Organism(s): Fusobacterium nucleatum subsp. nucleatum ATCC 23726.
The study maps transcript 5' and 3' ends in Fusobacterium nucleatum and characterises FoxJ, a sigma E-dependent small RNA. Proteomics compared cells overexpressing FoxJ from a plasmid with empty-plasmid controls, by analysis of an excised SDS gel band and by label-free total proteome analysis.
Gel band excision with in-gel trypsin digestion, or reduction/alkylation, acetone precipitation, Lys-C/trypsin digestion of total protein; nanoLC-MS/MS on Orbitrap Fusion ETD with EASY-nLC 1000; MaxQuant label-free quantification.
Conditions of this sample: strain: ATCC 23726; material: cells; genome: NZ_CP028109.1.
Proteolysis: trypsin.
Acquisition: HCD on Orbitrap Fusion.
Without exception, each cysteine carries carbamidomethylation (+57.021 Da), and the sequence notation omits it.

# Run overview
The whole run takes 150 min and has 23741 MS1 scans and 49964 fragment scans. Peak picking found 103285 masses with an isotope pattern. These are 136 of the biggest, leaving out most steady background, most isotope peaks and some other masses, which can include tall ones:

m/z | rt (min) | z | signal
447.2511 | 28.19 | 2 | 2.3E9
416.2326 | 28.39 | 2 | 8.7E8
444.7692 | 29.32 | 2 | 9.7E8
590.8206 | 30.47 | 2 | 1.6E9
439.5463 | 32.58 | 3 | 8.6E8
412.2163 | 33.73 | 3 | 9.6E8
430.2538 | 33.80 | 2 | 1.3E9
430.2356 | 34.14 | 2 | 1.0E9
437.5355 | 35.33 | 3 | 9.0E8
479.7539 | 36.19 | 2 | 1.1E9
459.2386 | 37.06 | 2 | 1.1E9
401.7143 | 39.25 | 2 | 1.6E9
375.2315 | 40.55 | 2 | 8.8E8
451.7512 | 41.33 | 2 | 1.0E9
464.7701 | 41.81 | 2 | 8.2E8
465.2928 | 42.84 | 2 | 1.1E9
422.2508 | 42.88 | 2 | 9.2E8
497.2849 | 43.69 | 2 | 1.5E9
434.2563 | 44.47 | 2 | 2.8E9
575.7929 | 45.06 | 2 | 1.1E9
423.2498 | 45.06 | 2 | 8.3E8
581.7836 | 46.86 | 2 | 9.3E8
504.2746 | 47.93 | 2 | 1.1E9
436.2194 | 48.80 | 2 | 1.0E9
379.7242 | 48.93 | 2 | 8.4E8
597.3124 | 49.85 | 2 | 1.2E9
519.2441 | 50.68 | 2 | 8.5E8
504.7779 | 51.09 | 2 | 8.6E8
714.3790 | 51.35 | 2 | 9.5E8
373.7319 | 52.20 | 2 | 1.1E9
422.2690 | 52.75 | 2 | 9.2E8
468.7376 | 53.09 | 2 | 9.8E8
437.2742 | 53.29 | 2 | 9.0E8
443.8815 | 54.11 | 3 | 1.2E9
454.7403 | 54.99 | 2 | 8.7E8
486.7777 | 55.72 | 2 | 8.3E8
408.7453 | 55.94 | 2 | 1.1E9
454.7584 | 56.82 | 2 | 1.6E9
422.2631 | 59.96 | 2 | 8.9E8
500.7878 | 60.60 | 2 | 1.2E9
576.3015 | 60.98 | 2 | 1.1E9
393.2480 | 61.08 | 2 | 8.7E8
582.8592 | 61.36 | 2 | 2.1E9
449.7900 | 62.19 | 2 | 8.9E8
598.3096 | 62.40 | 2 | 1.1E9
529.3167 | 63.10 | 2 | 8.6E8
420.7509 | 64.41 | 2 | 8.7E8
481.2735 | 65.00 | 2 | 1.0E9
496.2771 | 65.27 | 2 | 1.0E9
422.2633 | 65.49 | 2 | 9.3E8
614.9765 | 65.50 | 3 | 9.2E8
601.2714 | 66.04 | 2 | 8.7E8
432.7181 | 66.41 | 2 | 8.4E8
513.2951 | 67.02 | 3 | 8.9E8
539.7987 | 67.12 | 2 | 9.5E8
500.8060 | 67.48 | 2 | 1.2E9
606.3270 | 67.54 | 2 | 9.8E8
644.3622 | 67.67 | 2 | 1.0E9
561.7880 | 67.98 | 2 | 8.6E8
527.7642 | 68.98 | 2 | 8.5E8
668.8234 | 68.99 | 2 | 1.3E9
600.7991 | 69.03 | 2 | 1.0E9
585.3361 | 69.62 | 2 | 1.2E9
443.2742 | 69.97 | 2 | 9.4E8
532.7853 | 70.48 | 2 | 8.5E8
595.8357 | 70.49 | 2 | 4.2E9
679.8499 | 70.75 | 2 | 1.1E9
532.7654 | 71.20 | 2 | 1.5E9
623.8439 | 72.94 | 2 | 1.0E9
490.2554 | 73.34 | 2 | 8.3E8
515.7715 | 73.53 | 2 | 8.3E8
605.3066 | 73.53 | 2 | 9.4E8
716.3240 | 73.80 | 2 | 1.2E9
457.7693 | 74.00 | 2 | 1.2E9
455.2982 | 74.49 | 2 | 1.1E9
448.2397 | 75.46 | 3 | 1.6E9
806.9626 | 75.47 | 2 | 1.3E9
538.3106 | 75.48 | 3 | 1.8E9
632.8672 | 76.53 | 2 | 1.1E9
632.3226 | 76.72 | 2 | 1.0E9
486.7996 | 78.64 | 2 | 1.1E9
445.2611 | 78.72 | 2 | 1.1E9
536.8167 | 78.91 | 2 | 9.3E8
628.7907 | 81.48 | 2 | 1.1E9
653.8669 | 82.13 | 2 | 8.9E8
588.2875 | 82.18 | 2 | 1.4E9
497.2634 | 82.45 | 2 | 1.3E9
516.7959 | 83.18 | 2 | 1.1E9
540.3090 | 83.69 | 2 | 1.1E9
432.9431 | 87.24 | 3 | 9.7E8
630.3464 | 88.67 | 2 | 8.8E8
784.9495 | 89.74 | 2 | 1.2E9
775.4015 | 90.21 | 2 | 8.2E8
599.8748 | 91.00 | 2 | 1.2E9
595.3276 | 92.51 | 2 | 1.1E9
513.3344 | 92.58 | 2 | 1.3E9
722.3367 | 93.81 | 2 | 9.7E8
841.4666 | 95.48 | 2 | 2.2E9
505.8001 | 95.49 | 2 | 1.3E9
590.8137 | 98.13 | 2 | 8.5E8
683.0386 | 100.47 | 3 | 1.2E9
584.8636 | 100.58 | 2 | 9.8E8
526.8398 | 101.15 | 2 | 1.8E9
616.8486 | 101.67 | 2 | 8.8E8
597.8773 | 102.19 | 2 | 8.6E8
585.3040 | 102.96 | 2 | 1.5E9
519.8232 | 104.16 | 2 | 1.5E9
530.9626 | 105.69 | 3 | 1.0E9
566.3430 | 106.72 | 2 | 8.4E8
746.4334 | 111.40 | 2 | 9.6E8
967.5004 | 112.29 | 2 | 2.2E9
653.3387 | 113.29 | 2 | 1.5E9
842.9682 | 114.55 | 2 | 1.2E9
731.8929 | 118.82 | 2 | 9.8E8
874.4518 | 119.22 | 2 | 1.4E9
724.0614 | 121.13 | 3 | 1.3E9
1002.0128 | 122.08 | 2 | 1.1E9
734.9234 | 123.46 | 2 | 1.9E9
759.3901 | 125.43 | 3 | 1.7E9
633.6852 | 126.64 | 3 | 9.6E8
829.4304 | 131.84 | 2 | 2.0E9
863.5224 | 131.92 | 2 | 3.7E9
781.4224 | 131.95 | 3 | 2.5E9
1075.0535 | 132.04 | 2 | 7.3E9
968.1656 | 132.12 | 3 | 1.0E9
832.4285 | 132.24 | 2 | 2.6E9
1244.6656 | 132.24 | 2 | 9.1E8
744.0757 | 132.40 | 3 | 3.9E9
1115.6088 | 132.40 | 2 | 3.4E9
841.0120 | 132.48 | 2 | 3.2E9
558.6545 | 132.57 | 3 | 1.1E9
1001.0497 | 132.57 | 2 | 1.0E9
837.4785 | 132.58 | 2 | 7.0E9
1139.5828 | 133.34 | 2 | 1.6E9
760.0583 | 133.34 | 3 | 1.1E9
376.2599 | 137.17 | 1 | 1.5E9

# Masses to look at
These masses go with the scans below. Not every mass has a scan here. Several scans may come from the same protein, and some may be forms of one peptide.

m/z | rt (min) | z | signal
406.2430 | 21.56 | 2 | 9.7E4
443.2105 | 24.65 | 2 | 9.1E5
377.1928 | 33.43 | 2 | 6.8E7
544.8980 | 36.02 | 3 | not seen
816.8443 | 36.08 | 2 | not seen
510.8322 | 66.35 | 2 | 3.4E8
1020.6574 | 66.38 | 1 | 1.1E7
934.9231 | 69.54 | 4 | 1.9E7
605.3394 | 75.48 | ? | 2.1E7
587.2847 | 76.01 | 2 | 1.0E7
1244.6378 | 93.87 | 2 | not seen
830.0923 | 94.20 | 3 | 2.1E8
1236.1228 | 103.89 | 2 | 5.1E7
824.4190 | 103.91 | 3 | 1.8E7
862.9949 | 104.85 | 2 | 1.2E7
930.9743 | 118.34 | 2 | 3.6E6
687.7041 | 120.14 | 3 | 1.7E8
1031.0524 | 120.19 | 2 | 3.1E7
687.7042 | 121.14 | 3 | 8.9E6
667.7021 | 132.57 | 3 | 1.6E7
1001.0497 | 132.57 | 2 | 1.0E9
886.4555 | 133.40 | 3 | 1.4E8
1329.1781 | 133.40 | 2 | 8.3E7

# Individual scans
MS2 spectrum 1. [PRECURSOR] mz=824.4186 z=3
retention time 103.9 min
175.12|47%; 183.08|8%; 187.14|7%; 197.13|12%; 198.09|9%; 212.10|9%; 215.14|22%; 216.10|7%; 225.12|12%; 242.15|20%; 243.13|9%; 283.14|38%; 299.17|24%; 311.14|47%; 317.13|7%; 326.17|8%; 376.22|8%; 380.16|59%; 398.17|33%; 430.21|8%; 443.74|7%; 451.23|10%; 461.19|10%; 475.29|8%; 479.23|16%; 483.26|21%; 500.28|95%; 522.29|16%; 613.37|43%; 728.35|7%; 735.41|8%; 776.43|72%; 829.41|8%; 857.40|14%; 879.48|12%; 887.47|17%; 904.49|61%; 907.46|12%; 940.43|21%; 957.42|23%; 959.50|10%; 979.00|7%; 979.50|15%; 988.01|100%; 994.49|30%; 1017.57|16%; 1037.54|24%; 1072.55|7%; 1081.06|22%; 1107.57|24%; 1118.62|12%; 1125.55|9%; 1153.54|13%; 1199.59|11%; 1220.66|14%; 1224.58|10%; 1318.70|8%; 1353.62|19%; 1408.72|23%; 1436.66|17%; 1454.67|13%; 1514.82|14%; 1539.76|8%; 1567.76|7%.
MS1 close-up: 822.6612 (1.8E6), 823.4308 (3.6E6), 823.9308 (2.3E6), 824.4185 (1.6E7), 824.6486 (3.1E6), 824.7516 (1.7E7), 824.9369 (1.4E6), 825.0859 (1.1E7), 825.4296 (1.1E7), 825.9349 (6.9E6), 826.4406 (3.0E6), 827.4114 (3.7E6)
Peak assignments: 175.12 (y1); 183.08 (b2); 187.14 (int. TL-CO); 197.13 (int. PV); 198.09 (int. GAS-H2O); 212.10 (a3); 215.14 (int. TL); 216.10 (int. GAS); 242.15 (int. LQ); 283.14 (a4); 311.14 (b4); 317.13 (int. VGC); 326.17 (int. PLD); 380.16 (b5-H2O); 398.17 (b5); 443.74 (y7-H2O++); 461.19 (int. GCSR); 479.23 (b6-H2O); 483.26 (y4-NH3); 500.28 (y4); 613.37 (y5); 776.43 (y6); 879.48 (y15++); 887.47 (y7-NH3); 904.49 (y7); 957.42 (b10); 959.50 (y16++); 979.00 (y17-H2O++); 979.50 (y17-NH3++); 988.01 (y17++); 1017.57 (y8); 1037.54 (y18++); 1072.55 (y19-NH3++); 1081.06 (y19++); 1107.57 (y20-H2O++); 1118.62 (y9); 1125.55 (a12); 1153.54 (b12); 1224.58 (b13); 1318.70 (y11); 1353.62 (b14); 1436.66 (b15-H2O); 1454.67 (b15); 1514.82 (y13); 1539.76 (a16); 1567.76 (b16)
Shortlist:
* (-17.03)-QAGASVGCSRPVAETLQYLPLDR | firm
Source protein: Rubredoxin (bcd, D5RDA0)

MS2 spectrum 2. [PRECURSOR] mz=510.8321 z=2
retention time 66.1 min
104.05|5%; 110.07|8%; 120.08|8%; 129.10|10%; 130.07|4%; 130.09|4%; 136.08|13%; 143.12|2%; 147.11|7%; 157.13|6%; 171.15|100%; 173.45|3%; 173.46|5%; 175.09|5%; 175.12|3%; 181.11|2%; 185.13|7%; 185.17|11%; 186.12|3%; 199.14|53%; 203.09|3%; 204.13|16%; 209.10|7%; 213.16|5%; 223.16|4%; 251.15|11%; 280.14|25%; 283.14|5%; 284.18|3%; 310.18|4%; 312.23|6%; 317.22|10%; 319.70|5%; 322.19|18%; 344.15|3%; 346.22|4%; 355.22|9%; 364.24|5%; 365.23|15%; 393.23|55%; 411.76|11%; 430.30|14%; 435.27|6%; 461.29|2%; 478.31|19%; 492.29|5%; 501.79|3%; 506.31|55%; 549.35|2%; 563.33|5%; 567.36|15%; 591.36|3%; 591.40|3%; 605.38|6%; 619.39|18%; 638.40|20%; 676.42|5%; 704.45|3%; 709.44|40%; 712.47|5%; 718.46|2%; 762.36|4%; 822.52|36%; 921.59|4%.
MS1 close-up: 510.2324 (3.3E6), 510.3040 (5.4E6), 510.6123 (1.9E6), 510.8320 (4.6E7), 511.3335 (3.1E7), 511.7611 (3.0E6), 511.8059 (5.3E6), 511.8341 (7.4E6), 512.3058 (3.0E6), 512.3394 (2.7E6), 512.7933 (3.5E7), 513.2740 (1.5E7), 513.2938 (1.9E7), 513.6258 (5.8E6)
Peak assignments: 110.07 (H immonium); 129.10 (y1-H2O); 130.09 (y1-NH3); 147.11 (y1); 157.13 (int. IA-CO); 171.15 (a2); 181.11 (int. AH-CO); 185.13 (int. IA); 185.17 (int. VI-CO); 186.12 (y2-H2O); 199.14 (b2); 204.13 (y2); 209.10 (int. AH); 213.16 (int. VI); 223.16 (int. HL-CO); 251.15 (int. HL); 280.14 (int. AAH); 284.18 (y5++); 312.23 (b3); 317.22 (y3); 319.70 (y6++); 322.19 (int. AHL); 355.22 (y7++); 364.24 (int. HLI); 393.23 (int. IAAH); 411.76 (y8++); 430.30 (y4); 435.27 (int. AHLI); 567.36 (y5); 591.36 (b6); 638.40 (y6); 704.45 (b7); 709.44 (y7); 822.52 (y8); 921.59 (y9)
Shortlist:
* VVIAAHLIGK | firm
Source protein: Rubredoxin (bcd, D5RDA0)

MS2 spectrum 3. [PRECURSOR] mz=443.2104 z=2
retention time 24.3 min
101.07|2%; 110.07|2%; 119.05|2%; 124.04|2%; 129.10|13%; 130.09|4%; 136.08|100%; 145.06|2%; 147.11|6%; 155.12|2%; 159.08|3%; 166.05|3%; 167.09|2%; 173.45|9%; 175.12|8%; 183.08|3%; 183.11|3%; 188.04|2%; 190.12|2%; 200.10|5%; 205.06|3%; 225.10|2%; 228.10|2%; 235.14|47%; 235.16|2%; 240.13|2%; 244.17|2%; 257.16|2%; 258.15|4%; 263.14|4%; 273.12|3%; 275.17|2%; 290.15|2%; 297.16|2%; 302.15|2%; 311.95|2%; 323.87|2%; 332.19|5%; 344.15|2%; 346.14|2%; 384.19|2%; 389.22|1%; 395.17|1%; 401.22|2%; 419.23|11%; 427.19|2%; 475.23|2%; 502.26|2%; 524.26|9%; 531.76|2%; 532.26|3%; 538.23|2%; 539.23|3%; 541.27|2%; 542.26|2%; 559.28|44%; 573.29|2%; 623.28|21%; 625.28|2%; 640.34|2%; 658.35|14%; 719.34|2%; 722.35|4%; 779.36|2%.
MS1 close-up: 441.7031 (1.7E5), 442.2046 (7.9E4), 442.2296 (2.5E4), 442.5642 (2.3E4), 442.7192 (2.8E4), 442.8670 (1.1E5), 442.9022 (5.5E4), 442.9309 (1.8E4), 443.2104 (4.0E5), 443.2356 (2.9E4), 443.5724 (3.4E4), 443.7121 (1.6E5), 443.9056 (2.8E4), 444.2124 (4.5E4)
Peak assignments: 101.07 (Q immonium); 129.10 (y1-H2O); 130.09 (y1-NH3); 136.08 (Y immonium); 145.06 (int. SG); 147.11 (y1); 205.06 (int. GM(+15.99)); 235.14 (a2); 257.16 (y2-H2O); 258.15 (y2-NH3); 263.14 (b2); 273.12 (int. SGQ); 275.17 (y2); 302.15 (b3-H2O); 332.19 (y3); 401.22 (y4-H2O); 419.23 (y4); 502.26 (y5-CH4SO); 559.28 (y6-CH4SO); 623.28 (y6); 658.35 (y7-CH4SO); 722.35 (y7)
Shortlist:
* YVGM(+15.99)SGQK | firm
Source protein: Rubredoxin (bcd, D5RDA0)

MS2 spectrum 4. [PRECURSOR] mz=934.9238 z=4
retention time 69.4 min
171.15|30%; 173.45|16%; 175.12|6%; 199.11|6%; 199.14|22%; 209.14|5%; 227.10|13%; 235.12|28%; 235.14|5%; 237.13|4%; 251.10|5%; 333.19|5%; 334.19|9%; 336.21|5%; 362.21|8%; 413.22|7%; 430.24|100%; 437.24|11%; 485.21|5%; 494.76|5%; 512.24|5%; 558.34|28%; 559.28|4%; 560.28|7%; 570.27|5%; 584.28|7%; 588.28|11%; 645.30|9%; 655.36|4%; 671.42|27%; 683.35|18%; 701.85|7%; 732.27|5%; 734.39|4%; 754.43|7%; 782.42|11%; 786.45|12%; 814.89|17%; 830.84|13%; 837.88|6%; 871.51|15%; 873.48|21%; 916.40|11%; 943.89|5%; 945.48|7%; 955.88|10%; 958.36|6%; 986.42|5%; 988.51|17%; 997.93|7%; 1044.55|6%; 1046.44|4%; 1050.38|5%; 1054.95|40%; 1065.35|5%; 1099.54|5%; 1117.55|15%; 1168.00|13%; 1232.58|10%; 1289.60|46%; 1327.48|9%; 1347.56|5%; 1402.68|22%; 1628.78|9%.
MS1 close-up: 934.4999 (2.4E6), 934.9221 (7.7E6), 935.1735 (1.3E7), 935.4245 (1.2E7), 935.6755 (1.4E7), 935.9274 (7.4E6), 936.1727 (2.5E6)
Peak assignments: 171.15 (a2); 175.12 (y1); 199.11 (int. PE-CO); 199.14 (b2); 209.14 (int. HV-CO); 227.10 (int. PE); 235.12 (int. PH); 237.13 (int. HV); 251.10 (int. YS); 333.19 (y3); 334.19 (int. PHV); 336.21 (y6++); 362.21 (b3); 413.22 (y4-NH3); 430.24 (y4); 437.24 (y8++); 485.21 (int. YSPH); 494.76 (y9++); 512.24 (int. PEIGD); 558.34 (y5); 559.28 (y10++); 645.30 (y12++); 655.36 (a6); 671.42 (y6); 683.35 (b6); 701.85 (y13++); 754.43 (a7); 782.42 (b7); 786.45 (y7); 814.89 (y15++); 873.48 (y8); 916.40 (b16++); 945.48 (b8); 988.51 (y9); 997.93 (b17++); 1044.55 (b9); 1046.44 (b18-NH3++); 1054.95 (b18++); 1099.54 (y10-H2O); 1117.55 (y10); 1168.00 (b20++); 1232.58 (y11); 1289.60 (y12); 1402.68 (y13); 1628.78 (y15)
Shortlist:
* VVYSPHVYVCSGCGHEYNPEIGDEDSDIKPGTR | firm
Source protein: Rubredoxin (bcd, D5RDA0)

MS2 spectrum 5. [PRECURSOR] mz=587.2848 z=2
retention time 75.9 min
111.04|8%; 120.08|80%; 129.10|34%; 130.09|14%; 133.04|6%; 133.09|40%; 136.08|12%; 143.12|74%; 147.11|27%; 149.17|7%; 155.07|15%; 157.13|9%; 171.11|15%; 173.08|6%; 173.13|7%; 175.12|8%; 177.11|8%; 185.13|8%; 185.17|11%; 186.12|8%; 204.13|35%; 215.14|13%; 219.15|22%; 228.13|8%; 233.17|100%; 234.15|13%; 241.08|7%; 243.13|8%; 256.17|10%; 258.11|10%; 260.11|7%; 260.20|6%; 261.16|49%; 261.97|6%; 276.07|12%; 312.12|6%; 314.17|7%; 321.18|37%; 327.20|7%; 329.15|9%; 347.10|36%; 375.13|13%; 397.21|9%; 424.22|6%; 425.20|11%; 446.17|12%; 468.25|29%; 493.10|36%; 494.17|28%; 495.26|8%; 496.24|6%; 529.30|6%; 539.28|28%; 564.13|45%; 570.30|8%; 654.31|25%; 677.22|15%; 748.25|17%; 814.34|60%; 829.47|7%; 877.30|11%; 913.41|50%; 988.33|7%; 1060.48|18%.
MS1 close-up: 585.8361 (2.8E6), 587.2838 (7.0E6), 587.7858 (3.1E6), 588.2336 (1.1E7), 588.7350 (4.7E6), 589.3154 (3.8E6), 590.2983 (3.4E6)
Peak assignments: 120.08 (F immonium); 129.10 (y1-H2O); 130.09 (y1-NH3); 133.04 (C(cam) immonium); 147.11 (y1); 233.17 (a2); 234.15 (y2); 260.11 (int. VC); 261.16 (b2); 276.07 (int. CD); 321.18 (y3); 347.10 (int. CDA); 375.13 (int. VCD); 446.17 (int. VCDA); 468.25 (y4); 494.17 (int. CDAF); 539.28 (y5); 654.31 (y6); 814.34 (y7); 913.41 (y8); 1060.48 (y9)
Shortlist:
* IFVCDAFSSK | firm
Source protein: Phenazine biosynthesis protein, PhzF family (phzF, D5RB85)

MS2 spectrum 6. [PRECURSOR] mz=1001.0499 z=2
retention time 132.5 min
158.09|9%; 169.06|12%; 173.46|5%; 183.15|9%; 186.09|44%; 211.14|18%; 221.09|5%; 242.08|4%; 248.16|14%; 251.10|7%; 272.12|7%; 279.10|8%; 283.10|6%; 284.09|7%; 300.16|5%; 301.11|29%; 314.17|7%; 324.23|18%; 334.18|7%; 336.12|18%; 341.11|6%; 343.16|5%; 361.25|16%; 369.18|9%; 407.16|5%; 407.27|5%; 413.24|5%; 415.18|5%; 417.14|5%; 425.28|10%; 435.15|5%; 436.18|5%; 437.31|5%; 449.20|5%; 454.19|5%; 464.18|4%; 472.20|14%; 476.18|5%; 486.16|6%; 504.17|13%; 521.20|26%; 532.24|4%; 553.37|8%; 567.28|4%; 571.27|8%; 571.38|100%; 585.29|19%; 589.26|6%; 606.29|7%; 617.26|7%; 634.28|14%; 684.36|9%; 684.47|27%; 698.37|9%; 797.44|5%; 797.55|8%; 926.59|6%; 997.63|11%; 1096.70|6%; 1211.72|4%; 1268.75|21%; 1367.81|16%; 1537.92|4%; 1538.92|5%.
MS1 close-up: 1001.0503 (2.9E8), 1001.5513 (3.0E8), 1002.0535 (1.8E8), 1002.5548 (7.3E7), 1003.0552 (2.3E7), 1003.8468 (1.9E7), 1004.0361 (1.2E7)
Peak assignments: 158.09 (a2); 169.06 (b2-NH3); 183.15 (int. LP-CO); 186.09 (b2); 211.14 (int. LP); 221.09 (int. YG); 248.16 (y2); 251.10 (int. DY-CO); 272.12 (int. VGD); 279.10 (int. DY); 283.10 (b3-H2O); 284.09 (b3-NH3); 300.16 (int. VAE); 301.11 (b3); 314.17 (int. AEI); 324.23 (int. ILP); 334.18 (int. YGI); 336.12 (int. DYG); 343.16 (int. GDVA); 361.25 (y3); 407.16 (int. ADYG); 413.24 (int. VAEI); 415.18 (int. DVAE); 425.28 (int. PLLT); 436.18 (a4); 437.31 (int. ILPL); 449.20 (int. DYGI); 464.18 (b4); 504.17 (b5-NH3); 521.20 (b5); 553.37 (y5-H2O); 571.38 (y5); 606.29 (a6); 617.26 (b6-NH3); 634.28 (b6); 684.47 (y6); 797.55 (y7); 926.59 (y8); 997.63 (y9); 1096.70 (y10); 1211.72 (y11); 1268.75 (y12); 1367.81 (y13); 1537.92 (y15); 1538.92 (y15 13C)
Shortlist:
* NADYGIVGDVAEILPLLTK | firm
Source protein: Rubredoxin (bcd, D5RDA0)

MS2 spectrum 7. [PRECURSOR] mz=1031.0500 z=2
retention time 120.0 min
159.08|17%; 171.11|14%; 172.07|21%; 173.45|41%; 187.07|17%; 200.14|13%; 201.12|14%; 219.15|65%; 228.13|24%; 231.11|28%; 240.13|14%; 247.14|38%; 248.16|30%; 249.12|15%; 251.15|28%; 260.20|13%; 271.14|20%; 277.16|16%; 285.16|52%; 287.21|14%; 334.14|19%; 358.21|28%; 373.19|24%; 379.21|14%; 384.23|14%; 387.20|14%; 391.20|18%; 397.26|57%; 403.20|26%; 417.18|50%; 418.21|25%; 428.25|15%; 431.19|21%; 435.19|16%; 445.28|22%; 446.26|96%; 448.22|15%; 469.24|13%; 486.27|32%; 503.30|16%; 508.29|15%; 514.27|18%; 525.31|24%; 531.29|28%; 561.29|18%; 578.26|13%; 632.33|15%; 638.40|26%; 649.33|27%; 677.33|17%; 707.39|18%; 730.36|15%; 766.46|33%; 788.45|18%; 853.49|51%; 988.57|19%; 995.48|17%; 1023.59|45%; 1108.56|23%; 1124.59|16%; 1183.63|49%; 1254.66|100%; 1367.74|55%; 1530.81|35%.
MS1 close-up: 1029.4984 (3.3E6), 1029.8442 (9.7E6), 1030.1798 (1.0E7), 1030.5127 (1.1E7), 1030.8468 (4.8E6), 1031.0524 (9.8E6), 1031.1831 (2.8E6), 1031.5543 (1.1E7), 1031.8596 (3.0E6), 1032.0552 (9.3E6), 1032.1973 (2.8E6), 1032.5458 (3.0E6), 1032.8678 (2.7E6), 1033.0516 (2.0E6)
Peak assignments: 171.11 (int. GI); 172.07 (int. GN); 200.14 (int. NL-CO); 201.12 (int. IS); 219.15 (a2); 228.13 (int. NL); 247.14 (b2); 251.15 (int. HL); 260.20 (y2); 271.14 (int. VGN); 277.16 (int. LY); 285.16 (int. GNL); 379.21 (int. LQH); 384.23 (int. VGNL); 391.20 (int. NLY); 397.26 (y3); 418.21 (b4); 448.22 (int. GNLY); 503.30 (y10-H2O++); 508.29 (y4-NH3); 514.27 (b5-NH3); 525.31 (y4); 531.29 (b5); 638.40 (y5); 677.33 (b6-NH3); 766.46 (y7); 853.49 (y8); 1023.59 (y10); 1183.63 (y11); 1254.66 (y12); 1367.74 (y13); 1530.81 (y14)
Shortlist:
* FVGNLYIACGISGALQHLK | firm
Source protein: Rubredoxin (bcd, D5RDA0)
Looks chimeric with: DAFTVGIVDDVTHTSLEVGPAM(+15.99)ALADPTTK (3+), giving 187.07 (b2); 248.16 (y2); 334.14 (b3); 435.19 (b4); 446.26 (y4); 561.29 (y5); 632.33 (y6)

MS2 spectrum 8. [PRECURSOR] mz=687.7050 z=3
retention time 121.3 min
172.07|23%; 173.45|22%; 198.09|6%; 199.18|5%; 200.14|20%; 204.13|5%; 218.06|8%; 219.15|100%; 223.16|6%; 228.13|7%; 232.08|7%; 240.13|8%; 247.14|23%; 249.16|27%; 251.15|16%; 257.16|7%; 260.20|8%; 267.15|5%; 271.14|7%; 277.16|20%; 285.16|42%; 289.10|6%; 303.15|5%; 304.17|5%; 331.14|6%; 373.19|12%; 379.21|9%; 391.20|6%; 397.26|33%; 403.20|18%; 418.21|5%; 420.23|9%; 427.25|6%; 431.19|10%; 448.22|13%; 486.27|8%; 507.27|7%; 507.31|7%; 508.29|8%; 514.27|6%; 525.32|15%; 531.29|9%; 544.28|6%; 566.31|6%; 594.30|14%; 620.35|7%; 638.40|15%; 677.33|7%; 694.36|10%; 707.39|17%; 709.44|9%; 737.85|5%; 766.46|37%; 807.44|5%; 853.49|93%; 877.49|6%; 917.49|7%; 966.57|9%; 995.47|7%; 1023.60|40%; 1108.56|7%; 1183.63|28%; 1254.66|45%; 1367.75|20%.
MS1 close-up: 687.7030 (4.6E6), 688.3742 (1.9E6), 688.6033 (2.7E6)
The same neutral mass as scan 7, in a different charge state. The peaks in common include scan 7's y4, y5, y7, y8, y10, y11, y12 and y13.
Peak assignments: 172.07 (int. GN); 200.14 (int. NL-CO); 218.06 (int. CG); 219.15 (a2); 223.16 (int. HL-CO); 228.13 (int. NL); 232.08 (int. AC); 247.14 (b2); 249.16 (int. LY-CO); 251.15 (int. HL); 260.20 (y2); 271.14 (int. VGN); 277.16 (int. LY); 285.16 (int. GNL); 289.10 (int. ACG); 304.17 (b3); 331.14 (int. CGI); 379.21 (int. LQH); 391.20 (int. NLY); 397.26 (y3); 418.21 (b4); 427.25 (y8++); 448.22 (int. GNLY); 507.31 (y4-H2O); 508.29 (y4-NH3); 514.27 (b5-NH3); 525.32 (y4); 531.29 (b5); 638.40 (y5); 677.33 (b6-NH3); 694.36 (b6); 709.44 (y6); 766.46 (y7); 807.44 (b7); 853.49 (y8); 966.57 (y9); 1023.60 (y10); 1183.63 (y11); 1254.66 (y12); 1367.75 (y13)
Shortlist:
* FVGNLYIACGISGALQHLK | firm
Source protein: Rubredoxin (bcd, D5RDA0)

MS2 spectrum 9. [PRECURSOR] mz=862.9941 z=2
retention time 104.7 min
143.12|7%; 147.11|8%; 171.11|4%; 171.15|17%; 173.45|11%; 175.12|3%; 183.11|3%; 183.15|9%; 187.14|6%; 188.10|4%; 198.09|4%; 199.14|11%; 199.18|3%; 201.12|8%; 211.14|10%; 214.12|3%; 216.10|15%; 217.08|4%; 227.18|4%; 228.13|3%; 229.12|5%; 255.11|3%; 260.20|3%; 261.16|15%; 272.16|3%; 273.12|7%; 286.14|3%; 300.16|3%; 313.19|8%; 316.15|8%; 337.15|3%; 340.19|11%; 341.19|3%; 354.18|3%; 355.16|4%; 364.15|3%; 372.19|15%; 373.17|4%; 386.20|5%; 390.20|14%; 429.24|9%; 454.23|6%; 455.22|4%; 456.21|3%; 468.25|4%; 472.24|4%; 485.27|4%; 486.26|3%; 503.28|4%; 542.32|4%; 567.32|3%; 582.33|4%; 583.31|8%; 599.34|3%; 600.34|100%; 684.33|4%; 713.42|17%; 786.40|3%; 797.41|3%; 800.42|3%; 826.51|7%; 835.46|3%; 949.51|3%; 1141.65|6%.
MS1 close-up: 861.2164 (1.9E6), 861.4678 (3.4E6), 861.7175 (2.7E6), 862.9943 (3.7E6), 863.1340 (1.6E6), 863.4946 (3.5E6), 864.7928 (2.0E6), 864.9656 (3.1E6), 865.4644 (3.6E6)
Peak assignments: 143.12 (int. GL-CO); 147.11 (y1); 171.11 (int. GL); 171.15 (a2); 183.11 (int. LS-H2O); 183.15 (int. IP-CO); 188.10 (int. NT-CO); 198.09 (int. NT-H2O); 199.14 (b2); 199.18 (int. II-CO); 201.12 (int. LS); 211.14 (int. IP); 214.12 (int. VN); 216.10 (int. NT); 227.18 (int. II); 229.12 (int. DI); 255.11 (int. NTG-H2O); 261.16 (y2); 272.16 (int. TGL); 273.12 (int. NTG); 313.19 (b3); 316.15 (int. LSD); 340.19 (int. PIE); 372.19 (y3-H2O); 373.17 (y3-NH3); 386.20 (int. NTGL); 390.20 (y3); 429.24 (int. LSDI); 454.23 (b5-NH3); 485.27 (y4-H2O); 486.26 (y4-NH3); 503.28 (y4); 567.32 (b6-NH3); 582.33 (y5-H2O); 583.31 (y5-NH3); 600.34 (y5); 713.42 (y6); 786.40 (b8); 826.51 (y7); 1141.65 (y10)
Shortlist:
* VVNTGLSDIIIPIENK | firm
Source protein: Phenazine biosynthesis protein, PhzF family (phzF, D5RB85)

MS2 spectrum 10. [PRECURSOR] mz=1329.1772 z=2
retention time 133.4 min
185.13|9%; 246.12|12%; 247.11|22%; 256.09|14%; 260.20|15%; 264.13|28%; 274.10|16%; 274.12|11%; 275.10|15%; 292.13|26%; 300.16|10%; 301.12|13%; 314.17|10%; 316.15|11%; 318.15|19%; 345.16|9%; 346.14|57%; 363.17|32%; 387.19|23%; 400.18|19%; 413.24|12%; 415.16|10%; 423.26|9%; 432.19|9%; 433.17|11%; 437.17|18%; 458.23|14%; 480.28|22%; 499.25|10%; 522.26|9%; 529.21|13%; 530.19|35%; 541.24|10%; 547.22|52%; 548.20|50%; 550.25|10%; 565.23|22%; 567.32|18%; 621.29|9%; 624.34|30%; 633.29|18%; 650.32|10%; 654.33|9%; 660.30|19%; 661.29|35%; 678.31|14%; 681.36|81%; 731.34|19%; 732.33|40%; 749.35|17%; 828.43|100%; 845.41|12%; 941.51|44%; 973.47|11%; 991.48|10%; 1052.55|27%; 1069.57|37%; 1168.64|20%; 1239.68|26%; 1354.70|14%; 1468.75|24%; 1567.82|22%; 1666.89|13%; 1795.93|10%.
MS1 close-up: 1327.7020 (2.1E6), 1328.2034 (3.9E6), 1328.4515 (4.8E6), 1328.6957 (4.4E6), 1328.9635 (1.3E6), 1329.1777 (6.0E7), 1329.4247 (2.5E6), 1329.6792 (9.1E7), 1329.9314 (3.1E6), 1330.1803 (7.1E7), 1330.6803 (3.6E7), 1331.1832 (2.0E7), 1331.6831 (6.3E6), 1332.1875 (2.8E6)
Peak assignments: 185.13 (int. IA); 256.09 (int. ASD-H2O); 260.20 (y2); 264.13 (a2); 274.10 (int. ASD); 274.12 (b2-H2O); 275.10 (b2-NH3); 292.13 (b2); 300.16 (int. DIA); 301.12 (int. NDA); 314.17 (int. ALE); 316.15 (int. SDI); 345.16 (b3-H2O); 346.14 (b3-NH3); 363.17 (b3); 387.19 (int. ASDI); 400.18 (int. VNDA); 413.24 (int. DIAL); 423.26 (y3); 432.19 (b4-H2O); 433.17 (b4-NH3); 437.17 (int. YASD); 480.28 (y4); 547.22 (b5-H2O); 548.20 (b5-NH3); 565.23 (b5); 567.32 (y5); 624.34 (y6); 650.32 (a6); 660.30 (b6-H2O); 661.29 (b6-NH3); 678.31 (b6); 681.36 (y7); 731.34 (b7-H2O); 732.33 (b7-NH3); 749.35 (b7); 828.43 (y8); 845.41 (b8-NH3); 941.51 (y9); 973.47 (b9-H2O); 991.48 (b9); 1052.55 (y10-NH3); 1069.57 (y10); 1168.64 (y11); 1239.68 (y12); 1354.70 (y13); 1468.75 (y14); 1567.82 (y15); 1666.89 (y16); 1795.93 (y17)
Shortlist:
* QYASDIALEVVNDAVQIFGGSGYLK | firm
Source protein: Rubredoxin (bcd, D5RDA0)

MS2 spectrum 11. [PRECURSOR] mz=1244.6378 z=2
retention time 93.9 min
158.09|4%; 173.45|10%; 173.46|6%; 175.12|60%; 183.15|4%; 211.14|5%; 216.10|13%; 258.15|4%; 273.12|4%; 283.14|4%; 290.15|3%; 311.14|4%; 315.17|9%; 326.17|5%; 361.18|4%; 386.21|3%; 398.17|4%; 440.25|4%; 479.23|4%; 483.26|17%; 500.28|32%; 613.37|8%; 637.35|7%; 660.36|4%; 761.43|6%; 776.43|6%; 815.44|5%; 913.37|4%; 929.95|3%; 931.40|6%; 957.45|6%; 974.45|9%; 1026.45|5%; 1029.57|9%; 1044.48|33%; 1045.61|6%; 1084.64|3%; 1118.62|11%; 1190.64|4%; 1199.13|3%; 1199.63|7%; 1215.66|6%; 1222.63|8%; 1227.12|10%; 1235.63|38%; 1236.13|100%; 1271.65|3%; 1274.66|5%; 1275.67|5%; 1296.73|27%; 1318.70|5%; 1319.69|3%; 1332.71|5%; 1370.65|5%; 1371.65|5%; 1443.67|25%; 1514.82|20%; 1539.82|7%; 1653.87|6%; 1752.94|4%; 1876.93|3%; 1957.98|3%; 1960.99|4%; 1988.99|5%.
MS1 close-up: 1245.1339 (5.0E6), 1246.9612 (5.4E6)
Relative to scan 1, the neutral mass is about 17.03 Da heavier. Shared peaks include that scan's y1, y4, y5, y6, y9, y11 and y13. Moved by the same mass: that scan's b10 to 974.45, b14 to 1370.65.
Peak assignments: 158.09 (y1-NH3); 175.12 (y1); 183.15 (int. LP-CO); 211.14 (int. LP); 216.10 (int. GAS); 258.15 (int. ASV); 273.12 (y2-NH3); 290.15 (y2); 311.14 (b4-NH3); 315.17 (int. GASV); 326.17 (int. PLD); 386.21 (y3-NH3); 398.17 (b5-NH3); 483.26 (y4-NH3); 500.28 (y4); 613.37 (y5); 776.43 (y6); 929.95 (b18-NH3++); 974.45 (b10); 1118.62 (y9); 1235.63 (prec-H2O++); 1236.13 (prec-NH3++); 1318.70 (y11); 1370.65 (b14); 1371.65 (b14 13C); 1514.82 (y13); 1957.98 (y17-NH3); 1960.99 (a19); 1988.99 (b19)
Shortlist:
* QAGASVGCSRPVAETLQYLPLDR | good
Source protein: Rubredoxin (bcd, D5RDA0)

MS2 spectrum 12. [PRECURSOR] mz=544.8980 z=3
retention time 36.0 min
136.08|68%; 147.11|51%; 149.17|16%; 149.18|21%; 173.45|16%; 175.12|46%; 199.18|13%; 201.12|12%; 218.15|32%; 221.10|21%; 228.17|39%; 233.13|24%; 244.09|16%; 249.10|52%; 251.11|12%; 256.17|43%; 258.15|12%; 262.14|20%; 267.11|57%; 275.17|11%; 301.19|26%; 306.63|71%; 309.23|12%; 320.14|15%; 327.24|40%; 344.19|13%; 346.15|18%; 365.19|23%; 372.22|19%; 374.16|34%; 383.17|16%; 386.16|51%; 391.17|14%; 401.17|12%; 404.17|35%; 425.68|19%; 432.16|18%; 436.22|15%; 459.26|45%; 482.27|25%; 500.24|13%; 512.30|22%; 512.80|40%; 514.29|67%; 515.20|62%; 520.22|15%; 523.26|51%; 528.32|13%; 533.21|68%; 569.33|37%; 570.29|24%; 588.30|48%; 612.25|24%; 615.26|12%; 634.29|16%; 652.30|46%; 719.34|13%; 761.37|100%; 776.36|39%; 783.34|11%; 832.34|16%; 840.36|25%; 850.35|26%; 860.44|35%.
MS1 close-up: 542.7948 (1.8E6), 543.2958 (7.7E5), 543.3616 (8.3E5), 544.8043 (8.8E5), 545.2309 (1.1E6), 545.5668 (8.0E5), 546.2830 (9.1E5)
Peak assignments: 136.08 (Y immonium); 147.11 (y1); 201.12 (y2-NH3); 218.15 (y2); 249.10 (b2-H2O); 267.11 (b2); 301.19 (y3-CH4SO); 306.63 (b5-H2O++); 365.19 (y3); 372.22 (y4-CH4SO); 383.17 (y7-H2O++); 386.16 (b3-H2O); 404.17 (b3); 425.68 (b7++); 436.22 (y4); 459.26 (y5-CH4SO); 515.20 (b4-H2O); 523.26 (y5); 533.21 (b4); 588.30 (y6-CH4SO); 612.25 (b5-H2O); 615.26 (y11++); 634.29 (y6-H2O); 652.30 (y6); 719.34 (y7-CH4SO); 776.36 (y8-CH4SO); 783.34 (y7); 832.34 (b7-H2O); 840.36 (y8); 850.35 (b7)
Shortlist:
* EHHEPYGMESAM(+15.99)AK | firm
Source protein: Rubredoxin (bcd, D5RDA0)

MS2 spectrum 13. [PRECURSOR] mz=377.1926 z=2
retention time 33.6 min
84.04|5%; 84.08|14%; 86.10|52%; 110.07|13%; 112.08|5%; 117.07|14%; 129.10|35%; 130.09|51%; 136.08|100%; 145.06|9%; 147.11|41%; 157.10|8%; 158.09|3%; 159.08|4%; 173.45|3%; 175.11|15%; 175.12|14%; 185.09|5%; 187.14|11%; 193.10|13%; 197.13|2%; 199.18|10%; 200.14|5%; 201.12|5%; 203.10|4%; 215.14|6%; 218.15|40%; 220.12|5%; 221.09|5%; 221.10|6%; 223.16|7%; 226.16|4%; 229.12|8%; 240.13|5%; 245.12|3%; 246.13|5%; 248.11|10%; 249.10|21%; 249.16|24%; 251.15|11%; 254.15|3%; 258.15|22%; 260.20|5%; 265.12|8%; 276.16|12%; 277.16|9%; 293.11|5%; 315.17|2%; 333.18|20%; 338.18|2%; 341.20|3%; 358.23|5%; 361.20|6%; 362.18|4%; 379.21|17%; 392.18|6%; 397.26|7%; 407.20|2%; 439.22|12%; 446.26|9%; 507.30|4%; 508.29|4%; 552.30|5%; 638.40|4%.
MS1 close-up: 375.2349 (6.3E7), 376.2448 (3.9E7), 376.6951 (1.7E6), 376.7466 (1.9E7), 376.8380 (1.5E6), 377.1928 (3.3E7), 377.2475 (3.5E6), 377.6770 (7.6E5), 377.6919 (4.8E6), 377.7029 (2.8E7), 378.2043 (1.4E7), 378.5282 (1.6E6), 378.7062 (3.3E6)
Peak assignments: 84.08 (K-NH3 immonium); 86.10 (L/I immonium); 117.07 (a2); 129.10 (y1-H2O); 130.09 (y1-NH3); 136.08 (Y immonium); 145.06 (b2); 147.11 (y1); 193.10 (int. GY-CO); 200.14 (y2-H2O); 201.12 (y2-NH3); 218.15 (y2); 221.09 (int. GY); 229.12 (int. ID); 249.16 (int. YI-CO); 277.16 (int. YI); 315.17 (y3-H2O); 333.18 (y3); 392.18 (int. YID); 446.26 (y4)
Shortlist:
* SGYIDAK | firm
Source protein: Rubredoxin (bcd, D5RDA0)

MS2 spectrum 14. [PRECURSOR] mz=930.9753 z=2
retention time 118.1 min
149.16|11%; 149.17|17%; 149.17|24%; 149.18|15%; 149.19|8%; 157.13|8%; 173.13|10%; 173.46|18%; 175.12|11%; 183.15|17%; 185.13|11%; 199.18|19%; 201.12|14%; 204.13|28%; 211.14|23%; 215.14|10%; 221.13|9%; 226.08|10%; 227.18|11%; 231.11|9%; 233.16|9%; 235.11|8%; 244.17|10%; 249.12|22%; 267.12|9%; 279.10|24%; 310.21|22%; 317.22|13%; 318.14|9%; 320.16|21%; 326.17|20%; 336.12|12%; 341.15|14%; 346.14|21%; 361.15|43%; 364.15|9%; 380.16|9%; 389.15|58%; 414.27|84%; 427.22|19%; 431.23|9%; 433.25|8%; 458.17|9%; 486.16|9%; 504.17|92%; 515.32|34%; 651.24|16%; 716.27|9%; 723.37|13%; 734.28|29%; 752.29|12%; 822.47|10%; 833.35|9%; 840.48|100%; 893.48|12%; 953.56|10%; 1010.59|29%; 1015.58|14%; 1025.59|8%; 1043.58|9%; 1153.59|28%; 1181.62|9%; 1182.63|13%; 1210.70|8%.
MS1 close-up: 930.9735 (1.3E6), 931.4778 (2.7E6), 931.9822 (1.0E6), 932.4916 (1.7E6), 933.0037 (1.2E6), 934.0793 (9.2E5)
Peak assignments: 173.13 (int. TV-CO); 183.15 (int. IP-CO); 201.12 (int. TV); 204.13 (y2); 211.14 (int. IP); 221.13 (int. FT-CO); 226.08 (b3); 231.11 (int. FT-H2O); 249.12 (int. FT); 279.10 (int. YD); 317.22 (y3); 326.17 (int. PLD); 336.12 (int. GYD); 346.14 (int. DFT-H2O); 361.15 (a4); 364.15 (int. DFT); 389.15 (b4); 414.27 (y4); 427.22 (int. PLDT); 486.16 (b5-H2O); 504.17 (b5); 515.32 (y5); 651.24 (b6); 734.28 (b7-H2O); 752.29 (b7); 822.47 (y8-H2O); 833.35 (b8-H2O); 840.48 (y8); 953.56 (y9); 1010.59 (y10); 1210.70 (y12)
Shortlist:
* AD(-18.01)GYDFTVGIPLDTPIGK | fair
Source protein: Rubredoxin (bcd, D5RDA0), if the peptide is right

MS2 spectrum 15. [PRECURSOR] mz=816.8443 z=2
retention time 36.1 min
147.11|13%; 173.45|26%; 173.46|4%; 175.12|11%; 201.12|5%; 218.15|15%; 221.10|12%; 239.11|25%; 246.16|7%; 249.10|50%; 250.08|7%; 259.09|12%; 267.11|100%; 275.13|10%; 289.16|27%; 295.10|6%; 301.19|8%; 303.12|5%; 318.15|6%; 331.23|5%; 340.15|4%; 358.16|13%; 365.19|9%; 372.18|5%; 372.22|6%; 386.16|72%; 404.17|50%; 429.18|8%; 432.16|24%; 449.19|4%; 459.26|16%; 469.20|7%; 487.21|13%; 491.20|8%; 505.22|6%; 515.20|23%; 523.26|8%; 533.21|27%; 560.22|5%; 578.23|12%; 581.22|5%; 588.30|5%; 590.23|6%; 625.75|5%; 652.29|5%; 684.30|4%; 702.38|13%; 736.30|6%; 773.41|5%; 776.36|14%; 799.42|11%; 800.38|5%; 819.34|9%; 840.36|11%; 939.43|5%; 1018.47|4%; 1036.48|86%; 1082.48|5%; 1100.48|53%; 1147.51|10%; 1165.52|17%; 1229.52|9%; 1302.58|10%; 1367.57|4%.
The same neutral mass as scan 12, at another charge and at about the same time. Recurring here: that scan's b3, b4, y1, y2, y3, y5, y6 and y8.
Peak assignments: 147.11 (y1); 201.12 (y2-NH3); 218.15 (y2); 239.11 (a2); 249.10 (b2-H2O); 267.11 (b2); 275.13 (int. HH); 301.19 (y3-CH4SO); 318.15 (int. PYG); 365.19 (y3); 372.22 (y4-CH4SO); 386.16 (b3-H2O); 404.17 (b3); 449.19 (int. PYGM); 459.26 (y5-CH4SO); 491.20 (b8++); 505.22 (a4); 515.20 (b4-H2O); 523.26 (y5); 533.21 (b4); 578.23 (int. PYGME); 588.30 (y6-CH4SO); 590.23 (b10-H2O++); 625.75 (b11-H2O++); 652.29 (y6); 776.36 (y8-CH4SO); 840.36 (y8); 939.43 (y9-CH4SO); 1036.48 (y10-CH4SO); 1100.48 (y10); 1165.52 (y11-CH4SO); 1229.52 (y11); 1302.58 (y12-CH4SO)
Shortlist:
* EHHEPYGMESAM(+15.99)AK | firm
Source protein: Rubredoxin (bcd, D5RDA0)

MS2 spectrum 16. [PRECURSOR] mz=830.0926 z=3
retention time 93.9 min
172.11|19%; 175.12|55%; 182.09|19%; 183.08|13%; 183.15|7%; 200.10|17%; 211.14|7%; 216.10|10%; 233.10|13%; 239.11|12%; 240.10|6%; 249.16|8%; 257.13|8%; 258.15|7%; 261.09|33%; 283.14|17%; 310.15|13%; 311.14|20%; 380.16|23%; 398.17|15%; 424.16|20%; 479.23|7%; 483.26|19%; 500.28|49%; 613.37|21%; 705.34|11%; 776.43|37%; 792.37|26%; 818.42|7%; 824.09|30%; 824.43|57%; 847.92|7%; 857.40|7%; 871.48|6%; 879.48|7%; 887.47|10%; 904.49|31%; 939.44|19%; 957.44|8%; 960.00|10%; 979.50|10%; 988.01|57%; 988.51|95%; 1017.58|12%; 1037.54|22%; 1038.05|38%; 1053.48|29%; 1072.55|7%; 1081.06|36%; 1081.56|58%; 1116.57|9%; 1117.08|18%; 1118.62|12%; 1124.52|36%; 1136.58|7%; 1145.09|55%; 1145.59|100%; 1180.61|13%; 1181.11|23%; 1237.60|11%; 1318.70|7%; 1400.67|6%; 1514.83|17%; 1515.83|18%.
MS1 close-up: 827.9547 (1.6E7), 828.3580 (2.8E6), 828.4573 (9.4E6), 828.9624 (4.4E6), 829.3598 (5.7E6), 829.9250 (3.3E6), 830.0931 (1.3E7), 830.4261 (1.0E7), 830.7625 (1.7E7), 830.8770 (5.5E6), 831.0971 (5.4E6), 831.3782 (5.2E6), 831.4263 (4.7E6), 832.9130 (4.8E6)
Same neutral mass as scan 11, in a different charge state and at about the same time. Shared peaks include scan 11's y1, y4, y5, y6, y9, y11 and y13.
Peak assignments: 172.11 (a2); 175.12 (y1); 182.09 (b2-H2O); 183.08 (b2-NH3); 183.15 (int. LP-CO); 200.10 (b2); 211.14 (int. LP); 216.10 (int. GAS); 239.11 (b3-H2O); 240.10 (b3-NH3); 257.13 (b3); 258.15 (int. ASV); 310.15 (b4-H2O); 311.14 (b4-NH3); 398.17 (b5-NH3); 483.26 (y4-NH3); 500.28 (y4); 613.37 (y5); 776.43 (y6); 824.09 (prec-H2O+++); 824.43 (prec-NH3+++); 847.92 (b17-H2O++); 879.48 (y15++); 887.47 (y7-NH3); 904.49 (y7); 979.50 (y17-NH3++); 988.01 (y17++); 988.51 (y17++ 13C); 1017.58 (y8); 1037.54 (y18++); 1038.05 (y18++ 13C); 1072.55 (y19-NH3++); 1081.06 (y19++); 1081.56 (y19++ 13C); 1116.57 (y20++); 1117.08 (y20++ 13C); 1118.62 (y9); 1136.58 (y21-NH3++); 1145.09 (y21++); 1145.59 (y21++ 13C); 1180.61 (y22++); 1181.11 (y22++ 13C); 1318.70 (y11); 1514.83 (y13); 1515.83 (y13 13C)
Shortlist:
* QAGASVGCSRPVAETLQYLPLDR | firm
Source protein: Rubredoxin (bcd, D5RDA0)

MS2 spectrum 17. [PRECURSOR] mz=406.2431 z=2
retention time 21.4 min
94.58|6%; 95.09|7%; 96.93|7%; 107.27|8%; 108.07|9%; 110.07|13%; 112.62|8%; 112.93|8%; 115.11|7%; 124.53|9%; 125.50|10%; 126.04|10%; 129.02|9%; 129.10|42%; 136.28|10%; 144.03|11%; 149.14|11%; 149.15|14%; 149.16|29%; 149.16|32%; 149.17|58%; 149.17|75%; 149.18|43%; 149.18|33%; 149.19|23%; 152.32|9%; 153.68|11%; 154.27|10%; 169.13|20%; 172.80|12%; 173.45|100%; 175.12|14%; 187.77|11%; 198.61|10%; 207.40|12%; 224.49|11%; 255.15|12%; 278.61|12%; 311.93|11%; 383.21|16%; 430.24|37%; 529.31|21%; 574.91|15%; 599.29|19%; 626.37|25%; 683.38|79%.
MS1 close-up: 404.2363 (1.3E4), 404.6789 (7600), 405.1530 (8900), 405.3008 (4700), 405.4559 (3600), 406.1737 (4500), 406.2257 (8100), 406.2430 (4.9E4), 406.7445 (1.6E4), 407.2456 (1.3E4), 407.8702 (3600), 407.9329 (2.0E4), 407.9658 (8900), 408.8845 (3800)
Peak assignments: 175.12 (y1); 255.15 (y2-NH3); 430.24 (y4); 529.31 (y5); 626.37 (y6); 683.38 (y7)
Shortlist:
* KGPVTGPR | firm
Source protein: Rubredoxin (bcd, D5RDA0)

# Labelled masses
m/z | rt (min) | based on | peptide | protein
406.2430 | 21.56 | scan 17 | KGPVTGPR | bcd
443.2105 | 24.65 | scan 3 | YVGM(+15.99)SGQK | bcd
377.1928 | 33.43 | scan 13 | SGYIDAK | bcd
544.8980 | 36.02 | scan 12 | EHHEPYGMESAM(+15.99)AK | bcd
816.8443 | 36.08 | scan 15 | EHHEPYGMESAM(+15.99)AK | bcd
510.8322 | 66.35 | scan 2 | VVIAAHLIGK | bcd
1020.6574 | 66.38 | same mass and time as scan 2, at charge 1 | VVIAAHLIGK | bcd
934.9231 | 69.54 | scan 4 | VVYSPHVYVCSGCGHEYNPEIGDEDSDIKPGTR | bcd
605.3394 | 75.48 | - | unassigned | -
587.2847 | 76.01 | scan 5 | IFVCDAFSSK | phzF
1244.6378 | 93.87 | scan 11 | QAGASVGCSRPVAETLQYLPLDR | bcd
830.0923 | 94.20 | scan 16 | QAGASVGCSRPVAETLQYLPLDR | bcd
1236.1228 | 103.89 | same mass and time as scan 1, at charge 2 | (-17.03)-QAGASVGCSRPVAETLQYLPLDR | bcd
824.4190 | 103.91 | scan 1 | (-17.03)-QAGASVGCSRPVAETLQYLPLDR | bcd
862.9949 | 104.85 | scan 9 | VVNTGLSDIIIPIENK | phzF
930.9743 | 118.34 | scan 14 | AD(-18.01)GYDFTVGIPLDTPIGK (uncertain) | bcd, if the peptide is right
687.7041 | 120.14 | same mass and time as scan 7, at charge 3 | FVGNLYIACGISGALQHLK | bcd
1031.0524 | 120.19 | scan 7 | FVGNLYIACGISGALQHLK | bcd
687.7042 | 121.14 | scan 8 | FVGNLYIACGISGALQHLK | bcd
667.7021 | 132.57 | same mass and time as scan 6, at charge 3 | NADYGIVGDVAEILPLLTK | bcd
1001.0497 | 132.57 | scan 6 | NADYGIVGDVAEILPLLTK | bcd
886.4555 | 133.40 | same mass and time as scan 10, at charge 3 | QYASDIALEVVNDAVQIFGGSGYLK | bcd
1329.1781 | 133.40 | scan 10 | QYASDIALEVVNDAVQIFGGSGYLK | bcd

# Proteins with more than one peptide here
- Scans 1, 2, 3, 4, 6, 7, 8, 10, 11, 12, 13, 15, 16 and 17: 10 peptides of Rubredoxin (bcd, D5RDA0). These scans cover residues 307-345, 371-380, 394-401, 467-516, 538-556, 580-612 and 630-636 of its 636 residues. Scan 14 may belong here too.
- Scans 5 and 9: 2 peptides of Phenazine biosynthesis protein, PhzF family (phzF, D5RB85). These scans cover residues 10-19 and 160-175 of its 293 residues.